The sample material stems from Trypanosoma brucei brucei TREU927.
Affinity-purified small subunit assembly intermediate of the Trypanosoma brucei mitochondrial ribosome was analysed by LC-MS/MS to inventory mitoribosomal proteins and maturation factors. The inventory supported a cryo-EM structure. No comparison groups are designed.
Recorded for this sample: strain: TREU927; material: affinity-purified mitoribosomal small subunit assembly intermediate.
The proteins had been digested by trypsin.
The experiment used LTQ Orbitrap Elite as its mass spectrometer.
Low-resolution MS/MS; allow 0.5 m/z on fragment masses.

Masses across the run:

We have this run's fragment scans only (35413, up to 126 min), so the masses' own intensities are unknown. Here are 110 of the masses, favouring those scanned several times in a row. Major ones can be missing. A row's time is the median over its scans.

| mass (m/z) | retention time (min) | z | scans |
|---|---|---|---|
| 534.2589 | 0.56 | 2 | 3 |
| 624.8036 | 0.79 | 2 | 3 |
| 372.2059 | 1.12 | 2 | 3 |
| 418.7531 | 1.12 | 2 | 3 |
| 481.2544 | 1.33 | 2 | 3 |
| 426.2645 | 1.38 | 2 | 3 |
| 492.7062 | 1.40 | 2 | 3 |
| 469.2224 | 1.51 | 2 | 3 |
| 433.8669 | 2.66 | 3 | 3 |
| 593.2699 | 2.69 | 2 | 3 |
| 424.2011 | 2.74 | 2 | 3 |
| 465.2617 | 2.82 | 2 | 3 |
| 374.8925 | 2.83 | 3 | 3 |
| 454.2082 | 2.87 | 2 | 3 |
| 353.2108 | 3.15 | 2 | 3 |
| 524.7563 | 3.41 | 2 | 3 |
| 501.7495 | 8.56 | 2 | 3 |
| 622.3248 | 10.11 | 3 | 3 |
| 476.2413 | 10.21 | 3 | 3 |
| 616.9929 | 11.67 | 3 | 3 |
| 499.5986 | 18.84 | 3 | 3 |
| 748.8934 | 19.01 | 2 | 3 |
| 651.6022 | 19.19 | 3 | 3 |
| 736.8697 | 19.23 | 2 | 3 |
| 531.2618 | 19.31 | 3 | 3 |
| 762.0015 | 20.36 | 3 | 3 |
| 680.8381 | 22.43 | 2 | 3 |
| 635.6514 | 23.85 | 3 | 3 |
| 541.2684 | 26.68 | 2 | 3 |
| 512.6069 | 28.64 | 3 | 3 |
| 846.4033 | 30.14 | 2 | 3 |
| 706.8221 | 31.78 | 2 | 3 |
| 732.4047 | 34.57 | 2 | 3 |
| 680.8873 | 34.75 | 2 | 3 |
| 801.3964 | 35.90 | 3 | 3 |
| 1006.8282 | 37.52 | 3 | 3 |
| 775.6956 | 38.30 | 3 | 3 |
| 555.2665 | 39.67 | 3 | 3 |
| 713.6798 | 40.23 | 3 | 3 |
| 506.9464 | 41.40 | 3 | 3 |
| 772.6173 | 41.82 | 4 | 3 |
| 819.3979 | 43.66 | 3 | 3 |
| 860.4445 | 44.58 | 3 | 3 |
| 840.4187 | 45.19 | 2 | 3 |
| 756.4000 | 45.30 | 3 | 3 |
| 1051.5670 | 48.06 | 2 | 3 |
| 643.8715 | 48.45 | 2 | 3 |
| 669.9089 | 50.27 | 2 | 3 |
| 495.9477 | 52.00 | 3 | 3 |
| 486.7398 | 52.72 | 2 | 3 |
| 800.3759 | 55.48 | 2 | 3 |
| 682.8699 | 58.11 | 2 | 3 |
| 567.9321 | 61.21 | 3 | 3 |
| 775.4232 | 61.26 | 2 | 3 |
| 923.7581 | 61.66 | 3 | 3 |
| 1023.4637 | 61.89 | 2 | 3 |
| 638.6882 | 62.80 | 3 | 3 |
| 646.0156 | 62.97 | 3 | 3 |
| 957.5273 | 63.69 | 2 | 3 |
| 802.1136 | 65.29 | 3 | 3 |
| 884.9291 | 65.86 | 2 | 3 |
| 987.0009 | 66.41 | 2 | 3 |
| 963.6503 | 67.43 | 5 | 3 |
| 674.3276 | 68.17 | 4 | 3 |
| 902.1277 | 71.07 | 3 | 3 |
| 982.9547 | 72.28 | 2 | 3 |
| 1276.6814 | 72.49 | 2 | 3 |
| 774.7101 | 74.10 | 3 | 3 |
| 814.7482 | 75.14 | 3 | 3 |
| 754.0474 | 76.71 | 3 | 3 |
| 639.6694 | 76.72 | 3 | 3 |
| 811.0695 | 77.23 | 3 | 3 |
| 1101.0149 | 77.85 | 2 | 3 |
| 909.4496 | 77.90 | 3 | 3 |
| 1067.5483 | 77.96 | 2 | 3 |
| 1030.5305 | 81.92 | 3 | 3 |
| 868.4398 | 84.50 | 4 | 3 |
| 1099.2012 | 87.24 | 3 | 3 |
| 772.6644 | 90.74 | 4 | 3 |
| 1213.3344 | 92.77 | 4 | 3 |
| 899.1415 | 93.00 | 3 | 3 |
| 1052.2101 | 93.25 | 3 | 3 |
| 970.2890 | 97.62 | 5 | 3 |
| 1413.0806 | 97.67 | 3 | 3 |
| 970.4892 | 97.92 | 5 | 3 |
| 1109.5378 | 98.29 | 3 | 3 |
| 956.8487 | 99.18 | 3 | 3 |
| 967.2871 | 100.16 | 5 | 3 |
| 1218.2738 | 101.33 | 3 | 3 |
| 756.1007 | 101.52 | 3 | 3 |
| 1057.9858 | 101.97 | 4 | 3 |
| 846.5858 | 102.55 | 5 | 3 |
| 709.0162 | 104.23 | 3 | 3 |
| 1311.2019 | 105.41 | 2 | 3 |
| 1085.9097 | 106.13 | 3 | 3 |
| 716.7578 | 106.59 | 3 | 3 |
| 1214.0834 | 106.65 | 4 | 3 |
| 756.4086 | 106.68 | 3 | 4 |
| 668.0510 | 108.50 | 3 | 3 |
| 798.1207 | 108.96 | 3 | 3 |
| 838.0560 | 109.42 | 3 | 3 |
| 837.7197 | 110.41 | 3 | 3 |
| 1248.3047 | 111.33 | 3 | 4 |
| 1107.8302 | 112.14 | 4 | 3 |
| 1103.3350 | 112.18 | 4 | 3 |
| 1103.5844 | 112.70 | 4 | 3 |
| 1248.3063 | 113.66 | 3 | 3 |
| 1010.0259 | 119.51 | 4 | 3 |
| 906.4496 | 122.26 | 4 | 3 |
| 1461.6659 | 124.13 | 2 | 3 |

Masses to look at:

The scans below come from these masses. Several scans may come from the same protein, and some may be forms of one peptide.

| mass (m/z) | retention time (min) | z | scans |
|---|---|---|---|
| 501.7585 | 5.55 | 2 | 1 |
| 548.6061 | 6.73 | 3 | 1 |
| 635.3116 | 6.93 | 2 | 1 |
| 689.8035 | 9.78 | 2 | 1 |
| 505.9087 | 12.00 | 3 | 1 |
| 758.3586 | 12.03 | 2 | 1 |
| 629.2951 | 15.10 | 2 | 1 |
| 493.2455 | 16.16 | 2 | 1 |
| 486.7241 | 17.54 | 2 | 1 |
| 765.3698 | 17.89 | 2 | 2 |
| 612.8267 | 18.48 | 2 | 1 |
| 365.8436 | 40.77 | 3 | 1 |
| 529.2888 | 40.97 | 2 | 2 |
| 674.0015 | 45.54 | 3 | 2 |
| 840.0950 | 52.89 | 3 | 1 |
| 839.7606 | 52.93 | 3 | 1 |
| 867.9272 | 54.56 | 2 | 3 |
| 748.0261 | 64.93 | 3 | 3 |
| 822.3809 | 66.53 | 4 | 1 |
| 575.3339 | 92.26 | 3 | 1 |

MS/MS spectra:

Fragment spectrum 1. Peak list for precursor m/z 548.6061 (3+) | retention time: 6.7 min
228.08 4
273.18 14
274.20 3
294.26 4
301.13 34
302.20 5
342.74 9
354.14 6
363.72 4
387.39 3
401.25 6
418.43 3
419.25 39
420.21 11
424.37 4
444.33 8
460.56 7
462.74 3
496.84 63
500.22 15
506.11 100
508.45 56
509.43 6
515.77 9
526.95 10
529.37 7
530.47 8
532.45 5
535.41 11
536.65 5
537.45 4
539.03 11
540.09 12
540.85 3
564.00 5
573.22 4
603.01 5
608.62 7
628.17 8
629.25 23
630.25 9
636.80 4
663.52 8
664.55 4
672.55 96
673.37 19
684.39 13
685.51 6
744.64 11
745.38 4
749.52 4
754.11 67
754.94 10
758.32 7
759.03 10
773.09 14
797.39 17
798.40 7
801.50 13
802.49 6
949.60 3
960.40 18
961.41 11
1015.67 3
Ion assignments: 684.39 y5 | 342.74 y5(2+) | 424.37 y6(2+) +Y | 1015.67 y8 +PA | 508.45 y8(2+) | 636.80 y10(2+) +QE | 672.55 y11(2+) +A | 754.11 y12(2+) +Y | 301.13 b2 +HY | 500.22 b4 +AQ | 629.25 b5 +E | 363.72 b6(2+) +P | 797.39 b7 +A | 960.40 b8 +Y | 749.52 b12(2+) | 529.37 y4-H2O | 663.52 y11-H2O(2+) | 354.14 b3-H2O | 273.18 a2 | 630.25 b5 iso1 | 685.51 y5 iso1 | 798.40 b7 iso1 | 961.41 b8 iso1
What it could be:
- HYAQEPAYHPFRK [near certain]
Protein: Uncharacterized protein (Tb10.389.1710, Q389D7)

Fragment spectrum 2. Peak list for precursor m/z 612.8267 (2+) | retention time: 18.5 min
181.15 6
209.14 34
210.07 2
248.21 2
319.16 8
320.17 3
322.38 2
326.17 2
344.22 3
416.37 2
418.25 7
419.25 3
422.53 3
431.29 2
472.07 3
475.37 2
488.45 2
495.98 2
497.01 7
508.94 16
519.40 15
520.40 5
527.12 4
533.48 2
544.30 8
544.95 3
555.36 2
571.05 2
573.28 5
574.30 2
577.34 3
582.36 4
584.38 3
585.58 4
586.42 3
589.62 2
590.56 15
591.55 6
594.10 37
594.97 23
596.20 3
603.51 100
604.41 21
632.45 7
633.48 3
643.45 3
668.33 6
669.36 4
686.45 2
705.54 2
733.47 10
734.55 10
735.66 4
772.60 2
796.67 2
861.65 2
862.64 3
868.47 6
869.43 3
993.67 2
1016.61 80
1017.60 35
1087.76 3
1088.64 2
Ion assignments: 416.37 y3 +QLR | 643.45 y5 +VQ | 772.60 y6 +E | 1016.61 y8 +PF | 508.94 y8(2+) | 1087.76 y9 +A | 209.14 b2 +HA | 582.36 b5 +PFE | 181.15 a2 | 603.51 p-H2O(2+) | 1017.60 y8 iso1 | 1088.64 y9 iso1
What it could be:
- HAPFEVQQLR [near certain]
Protein: Uncharacterized protein (Tb03.5L5.840, Q580R5)

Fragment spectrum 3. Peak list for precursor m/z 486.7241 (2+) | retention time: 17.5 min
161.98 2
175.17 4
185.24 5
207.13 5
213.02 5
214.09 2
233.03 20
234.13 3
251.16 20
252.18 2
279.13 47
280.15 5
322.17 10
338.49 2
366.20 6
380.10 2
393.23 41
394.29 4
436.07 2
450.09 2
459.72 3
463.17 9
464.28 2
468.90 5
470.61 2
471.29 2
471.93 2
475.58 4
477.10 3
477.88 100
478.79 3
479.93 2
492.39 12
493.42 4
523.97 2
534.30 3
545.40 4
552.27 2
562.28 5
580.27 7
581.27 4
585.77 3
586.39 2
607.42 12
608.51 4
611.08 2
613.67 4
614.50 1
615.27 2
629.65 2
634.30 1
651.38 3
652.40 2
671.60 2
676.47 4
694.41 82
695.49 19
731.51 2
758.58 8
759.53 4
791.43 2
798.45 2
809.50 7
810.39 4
Ion assignments: 175.17 y1 +R | 322.17 y2 +F | 393.23 y3 +A | 492.39 y4 +V | 607.42 y5 +D | 694.41 y6 +S | 809.50 y7 +D | 279.13 b2 +YD | 366.20 b3 +S | 580.27 b5 +DV | 651.38 b6 +A | 798.45 b7 +F | 676.47 y6-H2O | 791.43 y7-H2O | 463.17 b4-H2O | 562.28 b5-H2O | 251.16 a2 | 477.88 p-H2O(2+) | 394.29 y3 iso1 | 464.28 b4-H2O iso1 | 493.42 y4 iso1 | 608.51 y5 iso1 | 695.49 y6 iso1 | 810.39 y7 iso1
What it could be:
- YDSDVAFR [near certain]
Protein: Uncharacterized protein (Tb10.389.1710, Q389D7)

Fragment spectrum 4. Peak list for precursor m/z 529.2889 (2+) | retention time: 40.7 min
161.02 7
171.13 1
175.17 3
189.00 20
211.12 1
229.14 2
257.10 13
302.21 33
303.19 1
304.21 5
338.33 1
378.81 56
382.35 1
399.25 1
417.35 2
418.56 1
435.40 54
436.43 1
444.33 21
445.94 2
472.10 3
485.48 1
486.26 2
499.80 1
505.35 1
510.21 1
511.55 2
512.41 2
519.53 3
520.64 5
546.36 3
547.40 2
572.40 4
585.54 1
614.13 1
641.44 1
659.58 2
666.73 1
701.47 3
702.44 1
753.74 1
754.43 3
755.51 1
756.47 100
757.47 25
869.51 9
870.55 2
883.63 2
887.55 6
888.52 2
Ion assignments: 175.17 y1 +R | 304.21 y2 +E | 417.35 y3 +I | 546.36 y4 +E | 756.47 y6 +PL | 378.81 y6(2+) | 869.51 y7 +L | 435.40 y7(2+) | 189.00 b2 +GM | 302.21 b3 +L | 754.43 b7 | 883.63 b8 +E | 161.02 a2 | 755.51 b7 iso1 | 757.47 y6 iso1 | 870.55 y7 iso1
What it could be:
- GMLPLEIER [near certain]
Protein: Uncharacterized protein (Tb10.389.1710, Q389D7)

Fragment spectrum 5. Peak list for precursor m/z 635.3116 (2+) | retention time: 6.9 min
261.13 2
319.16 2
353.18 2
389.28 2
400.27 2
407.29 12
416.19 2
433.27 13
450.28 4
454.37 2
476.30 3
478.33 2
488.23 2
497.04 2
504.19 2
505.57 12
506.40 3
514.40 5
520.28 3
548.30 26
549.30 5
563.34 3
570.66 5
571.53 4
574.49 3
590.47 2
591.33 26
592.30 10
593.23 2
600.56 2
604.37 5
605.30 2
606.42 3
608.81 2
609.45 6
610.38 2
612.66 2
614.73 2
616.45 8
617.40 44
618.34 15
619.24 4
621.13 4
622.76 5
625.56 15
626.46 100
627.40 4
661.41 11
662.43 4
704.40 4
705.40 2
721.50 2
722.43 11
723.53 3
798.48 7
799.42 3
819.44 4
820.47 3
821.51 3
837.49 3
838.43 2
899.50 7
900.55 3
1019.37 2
Ion assignments: none
What it could be: not identified

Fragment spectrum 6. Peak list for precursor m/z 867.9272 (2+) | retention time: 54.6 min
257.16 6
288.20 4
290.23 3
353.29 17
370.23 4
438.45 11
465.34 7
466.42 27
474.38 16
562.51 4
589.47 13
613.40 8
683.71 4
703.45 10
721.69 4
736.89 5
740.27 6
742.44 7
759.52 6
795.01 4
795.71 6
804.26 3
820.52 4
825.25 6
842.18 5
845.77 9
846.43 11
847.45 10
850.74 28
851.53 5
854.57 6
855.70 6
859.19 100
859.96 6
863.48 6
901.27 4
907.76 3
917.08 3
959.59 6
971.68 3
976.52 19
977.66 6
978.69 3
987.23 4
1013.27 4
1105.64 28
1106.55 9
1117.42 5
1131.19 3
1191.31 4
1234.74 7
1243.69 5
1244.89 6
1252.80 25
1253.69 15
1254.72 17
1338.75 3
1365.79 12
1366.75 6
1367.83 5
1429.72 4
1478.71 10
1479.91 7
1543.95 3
Ion assignments: 288.20 y2 +LR | 474.38 y4 +GE | 589.47 y5 +D | 703.45 y6 +N | 863.48 y7 +C(cam) | 976.52 y8 +L | 1105.64 y9 +E | 1252.80 y10 +F | 1365.79 y11 +I | 1478.71 y12 +L | 257.16 b2 +QQ | 370.23 b3 +L | 759.52 b6 +IFE | 846.43 y7-NH3 | 959.59 y8-NH3 | 1234.74 y10-H2O | 353.29 b3-NH3 | 465.34 b4-H2O | 466.42 b4-NH3 | 613.40 b5-NH3 | 742.44 b6-NH3 | 854.57 b7-H2O | 855.70 b7-NH3 | 1243.69 b10-H2O | 1429.72 b12-H2O | 1543.95 b13-NH3 | 859.19 p-H2O(2+) | 977.66 y8 iso1 | 1106.55 y9 iso1 | 1253.69 y10 iso1 | 1366.75 y11 iso1 | 1479.91 y12 iso1
What it could be:
- QQLIFELC(cam)NDGELR [near certain]
Protein: Uncharacterized protein (Tb10.389.1710, Q389D7)

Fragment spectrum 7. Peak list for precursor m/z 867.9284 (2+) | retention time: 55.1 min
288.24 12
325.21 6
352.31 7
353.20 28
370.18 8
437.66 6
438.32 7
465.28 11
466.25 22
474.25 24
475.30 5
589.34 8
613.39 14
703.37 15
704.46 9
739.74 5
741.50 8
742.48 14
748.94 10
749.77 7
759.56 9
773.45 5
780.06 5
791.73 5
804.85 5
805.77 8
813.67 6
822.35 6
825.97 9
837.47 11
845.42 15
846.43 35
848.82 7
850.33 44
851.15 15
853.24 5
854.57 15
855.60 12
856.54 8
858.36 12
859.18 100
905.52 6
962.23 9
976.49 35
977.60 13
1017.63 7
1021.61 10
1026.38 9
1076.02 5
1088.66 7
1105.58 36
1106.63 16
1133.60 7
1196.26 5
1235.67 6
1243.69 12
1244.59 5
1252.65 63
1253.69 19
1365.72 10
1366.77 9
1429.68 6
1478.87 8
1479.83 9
Same precursor as scan 6. The peaks in common include scan 6's y4, y5, y6, y8, y9, y10, y11 and y12.
Ion assignments: 288.24 y2 +LR | 474.25 y4 +GE | 589.34 y5 +D | 703.37 y6 +N | 976.49 y8 +LC(cam) | 1105.58 y9 +E | 1252.65 y10 +F | 1365.72 y11 +I | 1478.87 y12 +L | 370.18 b3 +QQL | 759.56 b6 +IFE | 845.42 y7-H2O | 846.43 y7-NH3 | 1235.67 y10-NH3 | 352.31 b3-H2O | 353.20 b3-NH3 | 465.28 b4-H2O | 466.25 b4-NH3 | 613.39 b5-NH3 | 741.50 b6-H2O | 742.48 b6-NH3 | 854.57 b7-H2O | 1243.69 b10-H2O | 1429.68 b12-H2O | 859.18 p-H2O(2+) | 475.30 y4 iso1 | 977.60 y8 iso1 | 1106.63 y9 iso1 | 1253.69 y10 iso1 | 1366.77 y11 iso1 | 1479.83 y12 iso1
What it could be:
- QQLIFELC(cam)NDGELR [near certain]
Protein: Uncharacterized protein (Tb10.389.1710, Q389D7)

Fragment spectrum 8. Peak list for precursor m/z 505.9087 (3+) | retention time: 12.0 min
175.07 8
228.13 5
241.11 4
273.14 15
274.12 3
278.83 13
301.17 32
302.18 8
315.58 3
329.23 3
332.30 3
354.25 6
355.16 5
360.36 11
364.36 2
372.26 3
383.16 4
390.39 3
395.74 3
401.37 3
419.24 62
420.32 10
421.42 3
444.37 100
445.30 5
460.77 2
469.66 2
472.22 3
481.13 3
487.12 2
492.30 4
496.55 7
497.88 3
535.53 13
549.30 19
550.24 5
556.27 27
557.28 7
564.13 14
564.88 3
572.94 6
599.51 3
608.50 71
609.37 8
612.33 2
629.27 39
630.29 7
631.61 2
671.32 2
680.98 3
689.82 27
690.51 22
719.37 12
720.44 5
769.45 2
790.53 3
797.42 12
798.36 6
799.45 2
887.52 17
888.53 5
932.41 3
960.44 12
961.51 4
Against scan 1, the neutral mass is about 128.09 Da lighter. Shared peaks include scan 1's b2, b5, b7 and b8. Shifted by that mass, divided by the ion's charge: scan 1's b4 to 372.26 (b3 here), y5 to 556.27 (y4 here), y5(2+) to 278.83 (y4(2+) here), y6(2+) to 360.36 (y5(2+) here), y8 to 887.52 (y7 here).
Ion assignments: 175.07 y1 +R | 419.24 y3 +PF | 556.27 y4 +H | 278.83 y4(2+) | 719.37 y5 +Y | 360.36 y5(2+) | 790.53 y6 +A | 395.74 y6(2+) | 887.52 y7 +P | 444.37 y7(2+) | 572.94 y9(2+) +QE | 608.50 y10(2+) +A | 689.82 y11(2+) +Y | 301.17 b2 +HY | 372.26 b3 +A | 629.27 b5 +QE | 797.42 b7 +PA | 960.44 b8 +Y | 549.30 b9(2+) +H | 671.32 b11(2+) +PF | 273.14 a2 | 420.32 y3 iso1 | 557.28 y4 iso1 | 630.29 b5 iso1 | 720.44 y5 iso1 | 798.36 b7 iso1 | 888.53 y7 iso1 | 961.51 b8 iso1
What it could be:
- HYAQEPAYHPFR [near certain]
Protein: Uncharacterized protein (Tb10.389.1710, Q389D7)

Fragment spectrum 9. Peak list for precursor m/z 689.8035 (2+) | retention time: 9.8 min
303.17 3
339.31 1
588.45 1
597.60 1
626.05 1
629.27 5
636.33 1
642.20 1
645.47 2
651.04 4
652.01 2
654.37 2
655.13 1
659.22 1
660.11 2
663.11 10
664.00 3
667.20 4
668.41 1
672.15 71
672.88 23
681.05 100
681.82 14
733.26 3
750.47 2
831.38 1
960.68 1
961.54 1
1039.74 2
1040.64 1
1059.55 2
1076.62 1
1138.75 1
Ion assignments: none
What it could be: unidentified

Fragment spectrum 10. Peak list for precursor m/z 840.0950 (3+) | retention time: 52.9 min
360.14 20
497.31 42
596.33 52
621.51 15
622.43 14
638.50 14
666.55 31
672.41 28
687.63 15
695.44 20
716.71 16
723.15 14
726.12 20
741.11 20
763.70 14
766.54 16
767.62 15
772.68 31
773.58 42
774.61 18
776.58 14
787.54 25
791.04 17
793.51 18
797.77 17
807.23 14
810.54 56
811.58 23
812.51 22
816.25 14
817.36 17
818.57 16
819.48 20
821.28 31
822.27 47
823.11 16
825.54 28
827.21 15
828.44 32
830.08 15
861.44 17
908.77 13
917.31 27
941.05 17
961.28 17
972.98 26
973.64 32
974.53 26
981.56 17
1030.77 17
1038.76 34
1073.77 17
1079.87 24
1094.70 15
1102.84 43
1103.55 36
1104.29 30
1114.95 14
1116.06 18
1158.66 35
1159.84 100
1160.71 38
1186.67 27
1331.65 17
Ion assignments: 360.14 y4 | 497.31 y5 +H | 596.33 y6 +V | 695.44 y7 +V | 810.54 y8 +D | 973.64 y9 +Y | 1331.65 y12 +TQE | 666.55 y12(2+) | 723.15 y13(2+) +I | 787.54 y14(2+) +E | 981.56 y17(2+) +QLF | 1038.76 y18(2+) +N | 1159.84 y20(2+) +LE | 1073.77 b9 | 1186.67 b10 +I | 1079.87 b18(2+) | 793.51 y8-NH3 | 1102.84 y10 or y19(2+) | 811.58 y8 iso1
What it could be:
- AKLENQLFEITQEYDVVHAGGR at M+1 [very likely]
Protein: Uncharacterized protein (Tb03.5L5.840, Q580R5)

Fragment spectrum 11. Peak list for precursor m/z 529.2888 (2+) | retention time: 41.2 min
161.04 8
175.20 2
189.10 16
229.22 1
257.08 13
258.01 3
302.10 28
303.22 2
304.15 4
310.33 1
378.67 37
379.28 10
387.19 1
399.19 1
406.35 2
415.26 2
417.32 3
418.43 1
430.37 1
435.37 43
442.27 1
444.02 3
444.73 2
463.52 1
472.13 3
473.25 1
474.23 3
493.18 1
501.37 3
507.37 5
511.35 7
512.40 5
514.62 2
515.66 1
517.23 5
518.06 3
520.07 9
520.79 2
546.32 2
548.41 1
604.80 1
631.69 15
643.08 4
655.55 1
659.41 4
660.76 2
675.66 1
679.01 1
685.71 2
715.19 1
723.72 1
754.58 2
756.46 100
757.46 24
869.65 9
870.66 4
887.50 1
The same precursor as scan 4. The peaks in common include scan 4's b3, y2, y3, y4, y6, y6(2+), y7 and y7(2+).
Ion assignments: 304.15 y2 +ER | 417.32 y3 +I | 546.32 y4 +E | 659.41 y5 +L | 756.46 y6 +P | 378.67 y6(2+) | 869.65 y7 +L | 435.37 y7(2+) | 189.10 b2 +GM | 302.10 b3 +L | 161.04 a2 | 520.07 p-H2O(2+) | 757.46 y6 iso1 | 870.66 y7 iso1
What it could be:
- GMLPLEIER [near certain]
Protein: Uncharacterized protein (Tb10.389.1710, Q389D7)

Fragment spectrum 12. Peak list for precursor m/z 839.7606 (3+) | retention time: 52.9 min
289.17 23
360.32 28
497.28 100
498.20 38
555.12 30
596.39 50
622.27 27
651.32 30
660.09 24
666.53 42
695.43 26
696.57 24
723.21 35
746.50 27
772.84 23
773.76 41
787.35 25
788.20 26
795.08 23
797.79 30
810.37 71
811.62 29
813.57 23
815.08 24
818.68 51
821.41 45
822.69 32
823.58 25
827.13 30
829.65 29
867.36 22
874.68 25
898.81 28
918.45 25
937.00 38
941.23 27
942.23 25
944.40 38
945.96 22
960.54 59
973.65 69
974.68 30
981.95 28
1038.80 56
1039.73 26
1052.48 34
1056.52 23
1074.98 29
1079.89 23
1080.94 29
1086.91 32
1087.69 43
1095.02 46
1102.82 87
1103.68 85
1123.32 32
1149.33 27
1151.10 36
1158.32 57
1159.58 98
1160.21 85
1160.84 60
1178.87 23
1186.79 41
Ion assignments: 289.17 y3 +GGR | 360.32 y4 +A | 497.28 y5 +H | 596.39 y6 +V | 695.43 y7 +V | 810.37 y8 +D | 973.65 y9 +Y | 666.53 y12(2+) +TQE | 723.21 y13(2+) +I | 787.35 y14(2+) +E | 981.95 y17(2+) +QLF | 1038.80 y18(2+) +N | 1159.58 y20(2+) +LE | 773.76 y20(3+) | 944.40 b8 | 1186.79 b10 +EI | 772.84 b13(2+) +TQE | 1079.89 b18(2+) | 1056.52 b9-NH3 | 1102.82 y10 or y19(2+) | 498.20 y5 iso1 | 974.68 y9 iso1
What it could be:
- AKLENQLFEITQEYDVVHAGGR [near certain]
Protein: Uncharacterized protein (Tb03.5L5.840, Q580R5)

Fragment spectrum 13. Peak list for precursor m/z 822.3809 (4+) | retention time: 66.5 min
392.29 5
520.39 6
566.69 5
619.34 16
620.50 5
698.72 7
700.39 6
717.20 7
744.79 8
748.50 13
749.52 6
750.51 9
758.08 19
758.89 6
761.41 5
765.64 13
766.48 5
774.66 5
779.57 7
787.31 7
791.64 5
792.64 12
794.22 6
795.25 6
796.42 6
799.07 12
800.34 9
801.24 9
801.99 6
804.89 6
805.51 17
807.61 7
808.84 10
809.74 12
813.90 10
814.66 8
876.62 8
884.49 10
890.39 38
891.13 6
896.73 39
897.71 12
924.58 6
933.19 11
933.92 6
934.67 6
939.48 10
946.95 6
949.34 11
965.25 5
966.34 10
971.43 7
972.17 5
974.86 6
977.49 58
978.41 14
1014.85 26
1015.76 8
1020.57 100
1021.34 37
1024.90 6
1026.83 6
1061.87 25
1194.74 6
Ion assignments: none
What it could be: unassigned

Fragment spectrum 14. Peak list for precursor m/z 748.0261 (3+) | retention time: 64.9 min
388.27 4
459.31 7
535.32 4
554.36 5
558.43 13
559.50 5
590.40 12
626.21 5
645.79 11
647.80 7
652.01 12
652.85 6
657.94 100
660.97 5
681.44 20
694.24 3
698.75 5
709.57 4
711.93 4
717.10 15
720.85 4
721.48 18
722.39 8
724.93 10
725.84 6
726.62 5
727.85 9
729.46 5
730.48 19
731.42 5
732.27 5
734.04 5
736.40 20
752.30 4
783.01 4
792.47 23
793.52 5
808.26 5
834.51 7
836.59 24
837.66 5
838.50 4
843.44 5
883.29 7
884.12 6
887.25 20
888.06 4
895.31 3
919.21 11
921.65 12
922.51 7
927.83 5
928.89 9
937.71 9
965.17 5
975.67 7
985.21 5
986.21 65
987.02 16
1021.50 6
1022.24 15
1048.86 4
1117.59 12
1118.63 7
Ion assignments: 388.27 y3 +LQK | 459.31 y4 +A | 558.43 y5 +V | 721.48 y6 +Y | 792.47 y7 +A | 921.65 y8 +E | 836.59 y15(2+) | 887.25 y16(2+) +T | 937.71 y17(2+) +T | 986.21 y18(2+) +P | 717.10 b14-H2O(2+) | 919.21 b18-H2O(2+) | 559.50 y5 iso1 | 722.39 y6 iso1 | 793.52 y7 iso1 | 922.51 y8 iso1
What it could be:
- EAAPTTGVEGEAWEAYVALQK, carrying a sodium ion in place of a proton (+21.982 Da) at an undetermined site [very likely]
Protein: Uncharacterized protein (Tb10.389.1710, Q389D7)

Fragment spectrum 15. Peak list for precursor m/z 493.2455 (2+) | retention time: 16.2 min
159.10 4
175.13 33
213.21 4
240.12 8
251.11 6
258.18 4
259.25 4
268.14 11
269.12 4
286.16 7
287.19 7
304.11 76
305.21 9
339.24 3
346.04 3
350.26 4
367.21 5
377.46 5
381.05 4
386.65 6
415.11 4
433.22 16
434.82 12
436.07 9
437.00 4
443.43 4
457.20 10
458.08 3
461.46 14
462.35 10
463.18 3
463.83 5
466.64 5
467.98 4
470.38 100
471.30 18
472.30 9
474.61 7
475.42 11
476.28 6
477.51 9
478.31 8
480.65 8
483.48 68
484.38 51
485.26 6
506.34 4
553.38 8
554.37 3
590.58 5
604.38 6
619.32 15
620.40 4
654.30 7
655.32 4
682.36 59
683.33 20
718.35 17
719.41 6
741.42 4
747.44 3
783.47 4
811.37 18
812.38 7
Ion assignments: 175.13 y1 +R | 304.11 y2 +E | 433.22 y3 +E | 619.32 y4 +W | 718.35 y5 +V | 268.14 b2 +(pyro)-QR | 367.21 b3 +V | 553.38 b4 +W | 682.36 b5 +E | 811.37 b6 +E | 286.16 y2-H2O | 251.11 b2-NH3 | 350.26 b3-NH3 | 240.12 a2 | 339.24 a3 | 654.30 a5 | 159.10 Imm-W | 554.37 b4 iso1 | 620.40 y4 iso1 | 683.33 b5 iso1 | 719.41 y5 iso1 | 812.38 b6 iso1
What it could be:
- (pyro)-QRVWEER [near certain]
Protein: Uncharacterized protein (Tb10.389.1710, Q389D7)

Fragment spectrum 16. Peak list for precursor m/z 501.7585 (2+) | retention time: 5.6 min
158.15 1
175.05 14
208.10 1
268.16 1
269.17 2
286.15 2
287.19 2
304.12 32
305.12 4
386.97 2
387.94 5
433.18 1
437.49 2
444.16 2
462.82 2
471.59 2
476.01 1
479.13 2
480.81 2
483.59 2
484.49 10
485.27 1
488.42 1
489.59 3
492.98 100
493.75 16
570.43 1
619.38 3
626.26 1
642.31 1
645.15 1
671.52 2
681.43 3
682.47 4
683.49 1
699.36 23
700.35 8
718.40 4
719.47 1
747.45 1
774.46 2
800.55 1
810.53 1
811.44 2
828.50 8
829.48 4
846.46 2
Compared with scan 15, this peptide measures about 17.03 Da heavier. Recurring here: that scan's y1, y2, y4 and y5. Shifted by that mass: that scan's b5 to 699.36, b6 to 828.50.
Ion assignments: 175.05 y1 +R | 304.12 y2 +E | 619.38 y4 +WE | 718.40 y5 +V | 699.36 b5 | 828.50 b6 +E | 681.43 b5-H2O | 682.47 b5-NH3 | 492.98 p-H2O(2+) | 683.49 b5-NH3 iso1 | 700.35 b5 iso1 | 719.47 y5 iso1 | 829.48 b6 iso1
What it could be:
- QRVWEER [near certain]
Protein: Uncharacterized protein (Tb10.389.1710, Q389D7)

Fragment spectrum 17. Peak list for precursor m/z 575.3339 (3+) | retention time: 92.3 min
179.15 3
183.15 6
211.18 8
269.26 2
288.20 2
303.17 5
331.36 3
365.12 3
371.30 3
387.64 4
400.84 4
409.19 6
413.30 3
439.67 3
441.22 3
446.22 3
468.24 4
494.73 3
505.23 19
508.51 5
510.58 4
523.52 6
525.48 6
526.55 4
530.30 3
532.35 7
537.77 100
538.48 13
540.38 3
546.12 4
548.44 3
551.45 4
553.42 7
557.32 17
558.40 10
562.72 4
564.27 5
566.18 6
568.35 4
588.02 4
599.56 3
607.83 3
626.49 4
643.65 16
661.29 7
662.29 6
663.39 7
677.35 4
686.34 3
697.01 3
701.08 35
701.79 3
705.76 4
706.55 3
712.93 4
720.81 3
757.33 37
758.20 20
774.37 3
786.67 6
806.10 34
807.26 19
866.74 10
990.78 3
Ion assignments: 409.19 y3 +FSR | 661.29 y5 +HD | 774.37 y6 +L | 494.73 y8(2+) +TL | 551.45 y9(2+) +L | 607.83 y10(2+) +L | 643.65 y11(2+) +A | 701.08 y12(2+) +D | 757.33 y13(2+) +L | 505.23 y13(3+) | 806.10 y14(2+) +P | 537.77 y14(3+) | 211.18 b2 +IP | 183.15 a2
What it could be:
- IPLDALLTLLHDFSR [very likely]
Protein: Uncharacterized protein (Tb08.5H5.720, Q57UI2)

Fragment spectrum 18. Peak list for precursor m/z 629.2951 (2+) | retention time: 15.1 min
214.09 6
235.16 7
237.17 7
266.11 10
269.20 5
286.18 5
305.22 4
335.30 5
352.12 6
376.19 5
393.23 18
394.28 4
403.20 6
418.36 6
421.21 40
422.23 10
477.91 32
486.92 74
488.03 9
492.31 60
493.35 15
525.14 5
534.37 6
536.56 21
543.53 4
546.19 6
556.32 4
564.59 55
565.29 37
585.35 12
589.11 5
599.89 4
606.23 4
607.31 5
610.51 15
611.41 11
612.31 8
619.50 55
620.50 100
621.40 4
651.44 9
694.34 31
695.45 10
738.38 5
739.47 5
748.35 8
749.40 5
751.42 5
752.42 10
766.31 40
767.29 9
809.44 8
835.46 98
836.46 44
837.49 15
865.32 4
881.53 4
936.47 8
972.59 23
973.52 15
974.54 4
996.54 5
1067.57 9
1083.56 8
Against scan 3, this peptide measures about 285.14 Da heavier. Shared peaks include that scan's y3, y4, y5, y6 and y7. Shifted by that mass: that scan's b5 to 865.32 (b7 here), b6 to 936.47 (b8 here), b7 to 1083.56 (b9 here).
Ion assignments: 393.23 y3 +AFR | 492.31 y4 +V | 607.31 y5 +D | 694.34 y6 +S | 809.44 y7 +D | 972.59 y8 +Y | 486.92 y8(2+) | 286.18 b2 +ER | 766.31 b6 | 865.32 b7 +V | 936.47 b8 +A | 1083.56 b9 +F | 305.22 y2-NH3 | 376.19 y3-NH3 | 269.20 b2-NH3 | 546.19 b4-H2O | 748.35 b6-H2O | 421.21 a3 | 738.38 a6 | 620.50 p-H2O(2+) | 394.28 y3 iso1 | 493.35 y4 iso1 | 695.45 y6 iso1 | 767.29 b6 iso1 | 973.52 y8 iso1
What it could be:
- ERYDSDVAFR [near certain]
Protein: Uncharacterized protein (Tb10.389.1710, Q389D7)

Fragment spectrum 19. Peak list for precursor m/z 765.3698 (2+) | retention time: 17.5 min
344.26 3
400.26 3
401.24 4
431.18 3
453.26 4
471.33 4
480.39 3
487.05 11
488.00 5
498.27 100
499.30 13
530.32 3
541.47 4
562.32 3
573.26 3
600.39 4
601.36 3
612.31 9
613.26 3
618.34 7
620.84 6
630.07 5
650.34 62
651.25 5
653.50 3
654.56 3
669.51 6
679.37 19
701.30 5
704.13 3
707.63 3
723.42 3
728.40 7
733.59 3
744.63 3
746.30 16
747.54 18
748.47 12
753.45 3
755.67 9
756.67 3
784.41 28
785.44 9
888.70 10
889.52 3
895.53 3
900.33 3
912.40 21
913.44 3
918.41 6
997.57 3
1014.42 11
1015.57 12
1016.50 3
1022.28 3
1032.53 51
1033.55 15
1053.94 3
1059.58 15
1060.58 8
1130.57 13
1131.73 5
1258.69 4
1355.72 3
Ion assignments: 401.24 y3 +EPR | 498.27 y4 +P | 900.33 y7 +C(cam)EL | 1032.53 b9 | 1258.69 b11 +PE | 1355.72 b12 +P | 480.39 y4-H2O | 723.42 y6-NH3 | 612.31 b6-H2O | 1014.42 b9-H2O | 1015.57 b9-NH3 | 499.30 y4 iso1 | 1016.50 b9-NH3 iso1 | 1033.55 b9 iso1
What it could be:
- (ac)-SGRLSSC(cam)ELPEPR [likely]
Protein: Uncharacterized protein (Tb08.6H23.100, Q57U60), if the peptide is right

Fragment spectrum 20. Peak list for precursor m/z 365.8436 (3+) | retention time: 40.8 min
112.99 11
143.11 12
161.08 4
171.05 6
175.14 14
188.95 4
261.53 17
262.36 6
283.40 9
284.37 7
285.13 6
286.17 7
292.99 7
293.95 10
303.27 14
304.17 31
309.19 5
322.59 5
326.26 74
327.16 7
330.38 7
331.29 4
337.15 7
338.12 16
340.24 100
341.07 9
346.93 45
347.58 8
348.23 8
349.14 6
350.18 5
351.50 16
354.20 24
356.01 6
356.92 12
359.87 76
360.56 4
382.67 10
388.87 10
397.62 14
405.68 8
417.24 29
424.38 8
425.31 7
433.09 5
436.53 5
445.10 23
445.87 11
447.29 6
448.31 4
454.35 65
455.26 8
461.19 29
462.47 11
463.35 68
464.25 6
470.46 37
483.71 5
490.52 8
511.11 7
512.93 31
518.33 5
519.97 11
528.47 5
Compared with scan 4, this peptide measures about 37.95 Da heavier. Recurring here: scan 4's b2, y1, y2 and y3. Moved by the same mass, divided by the ion's charge: scan 4's y6(2+) to 397.62, y7(2+) to 454.35.
Ion assignments: 175.14 y1 +R | 304.17 y2 +E | 417.24 y3 +I | 397.62 y6(2+) +PLE(ca) | 454.35 y7(2+) +L | 519.97 y8(2+) +M | 188.95 b2 +GM | 340.24 b6(2+) | 461.19 b8(2+) +IE | 161.08 a2 | 359.87 p-H2O(3+)
What it could be:
- GMLPLEIER with a calcium ion in place of two protons (+37.947 Da) (unlocalised) [very likely]
Protein: Uncharacterized protein (Tb10.389.1710, Q389D7)

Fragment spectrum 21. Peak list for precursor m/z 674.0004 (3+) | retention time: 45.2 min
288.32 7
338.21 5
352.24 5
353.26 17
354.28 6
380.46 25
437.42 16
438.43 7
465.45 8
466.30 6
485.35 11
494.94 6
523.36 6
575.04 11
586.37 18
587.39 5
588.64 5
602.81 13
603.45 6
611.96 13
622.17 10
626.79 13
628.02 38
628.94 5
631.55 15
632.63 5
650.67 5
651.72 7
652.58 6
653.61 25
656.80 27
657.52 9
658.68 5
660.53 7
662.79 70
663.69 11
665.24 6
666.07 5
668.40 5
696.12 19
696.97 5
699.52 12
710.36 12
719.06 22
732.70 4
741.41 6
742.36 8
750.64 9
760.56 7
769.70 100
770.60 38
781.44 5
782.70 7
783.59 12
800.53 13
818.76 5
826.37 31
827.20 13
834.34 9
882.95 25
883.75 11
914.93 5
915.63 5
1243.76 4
Ion assignments: 494.94 y8(2+) | 575.04 y9(2+) +C(cam) | 696.12 y11(2+) +EL | 769.70 y12(2+) +F | 826.37 y13(2+) +I | 353.26 b3-NH3 | 380.46 y6(2+) or b6(2+) | 742.36 b6-NH3 or y6-NH3 | 354.28 b3-NH3 iso1
What it could be:
- QQLIFELC(cam)NDGELRER [near certain]
Protein: Uncharacterized protein (Tb10.389.1710, Q389D7)

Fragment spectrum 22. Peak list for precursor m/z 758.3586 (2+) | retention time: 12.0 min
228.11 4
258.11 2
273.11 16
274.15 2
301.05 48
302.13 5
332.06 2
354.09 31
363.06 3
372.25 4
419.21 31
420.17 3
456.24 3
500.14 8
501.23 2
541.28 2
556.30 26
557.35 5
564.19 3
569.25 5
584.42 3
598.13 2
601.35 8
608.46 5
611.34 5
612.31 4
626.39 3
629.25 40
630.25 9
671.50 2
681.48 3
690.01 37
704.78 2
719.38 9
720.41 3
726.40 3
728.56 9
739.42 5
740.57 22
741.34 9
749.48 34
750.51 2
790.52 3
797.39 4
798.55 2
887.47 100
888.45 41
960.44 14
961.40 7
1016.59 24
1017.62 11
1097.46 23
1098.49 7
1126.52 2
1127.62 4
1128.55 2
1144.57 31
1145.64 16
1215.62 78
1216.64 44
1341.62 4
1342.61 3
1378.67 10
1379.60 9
Same neutral mass as scan 8, at another charge and at about the same time. The peaks in common include that scan's b8, y3, y4, y5, y6, y7, y10(2+) and y11(2+).
Ion assignments: 419.21 y3 +PFR | 556.30 y4 +H | 719.38 y5 +Y | 790.52 y6 +A | 887.47 y7 +P | 1016.59 y8 +E | 1144.57 y9 +Q | 1215.62 y10 +A | 608.46 y10(2+) | 1378.67 y11 +Y | 690.01 y11(2+) | 301.05 b2 +HY | 372.25 b3 +A | 500.14 b4 +Q | 629.25 b5 +E | 726.40 b6 +P | 797.39 b7 +A | 960.44 b8 +Y | 1097.46 b9 +H | 1341.62 b11 +PF | 1126.52 y9-H2O | 1127.62 y9-NH3 | 354.09 b3-H2O | 611.34 b5-H2O | 273.11 a2 | 601.35 a5 | 749.48 p-H2O(2+) | 420.17 y3 iso1 | 501.23 b4 iso1 | 557.35 y4 iso1 | 630.25 b5 iso1 | 720.41 y5 iso1 | 798.55 b7 iso1 | 888.45 y7 iso1 | 961.40 b8 iso1 | 1017.62 y8 iso1 | 1098.49 b9 iso1 | 1128.55 y9-NH3 iso1 | 1145.64 y9 iso1 | 1216.64 y10 iso1 | 1342.61 b11 iso1 | 1379.60 y11 iso1
What it could be:
- HYAQEPAYHPFR [near certain]
Protein: Uncharacterized protein (Tb10.389.1710, Q389D7)

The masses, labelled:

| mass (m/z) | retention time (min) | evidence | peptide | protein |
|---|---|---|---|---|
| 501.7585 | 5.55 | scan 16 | QRVWEER | Uncharacterized protein (Q389D7) |
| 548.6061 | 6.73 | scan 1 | HYAQEPAYHPFRK | Uncharacterized protein (Q389D7) |
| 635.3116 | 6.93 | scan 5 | not assigned | - |
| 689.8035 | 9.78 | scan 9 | not assigned | - |
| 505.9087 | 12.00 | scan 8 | HYAQEPAYHPFR | Uncharacterized protein (Q389D7) |
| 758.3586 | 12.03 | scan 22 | HYAQEPAYHPFR | Uncharacterized protein (Q389D7) |
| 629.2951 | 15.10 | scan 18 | ERYDSDVAFR | Uncharacterized protein (Q389D7) |
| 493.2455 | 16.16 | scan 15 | (pyro)-QRVWEER | Uncharacterized protein (Q389D7) |
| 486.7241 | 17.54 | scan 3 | YDSDVAFR | Uncharacterized protein (Q389D7) |
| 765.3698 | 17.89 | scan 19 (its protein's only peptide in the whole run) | (ac)-SGRLSSC(cam)ELPEPR (uncertain) | Tb08.6H23.100, if the peptide is right (rests on one peptide) |
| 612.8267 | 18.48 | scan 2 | HAPFEVQQLR | Tb03.5L5.840 |
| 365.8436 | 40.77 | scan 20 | GMLPLEIER with a calcium ion in place of two protons (+37.947 Da); the site is not settled | Uncharacterized protein (Q389D7) |
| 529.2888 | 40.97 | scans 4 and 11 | GMLPLEIER | Uncharacterized protein (Q389D7) |
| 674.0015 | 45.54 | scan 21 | QQLIFELC(cam)NDGELRER | Uncharacterized protein (Q389D7) |
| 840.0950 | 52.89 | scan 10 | AKLENQLFEITQEYDVVHAGGR at M+1 | Tb03.5L5.840 |
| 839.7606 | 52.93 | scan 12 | AKLENQLFEITQEYDVVHAGGR | Tb03.5L5.840 |
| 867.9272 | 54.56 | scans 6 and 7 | QQLIFELC(cam)NDGELR | Uncharacterized protein (Q389D7) |
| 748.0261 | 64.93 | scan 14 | EAAPTTGVEGEAWEAYVALQK plus a sodium ion in place of a proton (+21.982 Da), site not determined | Uncharacterized protein (Q389D7) |
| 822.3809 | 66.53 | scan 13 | not assigned | - |
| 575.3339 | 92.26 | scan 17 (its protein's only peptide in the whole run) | IPLDALLTLLHDFSR | Tb08.5H5.720 (rests on one peptide) |

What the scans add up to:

- Scans 1, 3, 4, 6, 7, 8, 11, 14, 15, 16, 18, 20, 21 and 22: 9 peptides of Uncharacterized protein (Tb10.389.1710, Q389D7). These scans cover residues 202-222, 228-267 and 276-288 of its 289 residues.
- Scans 2, 10 and 12: 2 peptides of Uncharacterized protein (Tb03.5L5.840, Q580R5). These scans cover residues 204-213 and 248-269 of its 271 residues.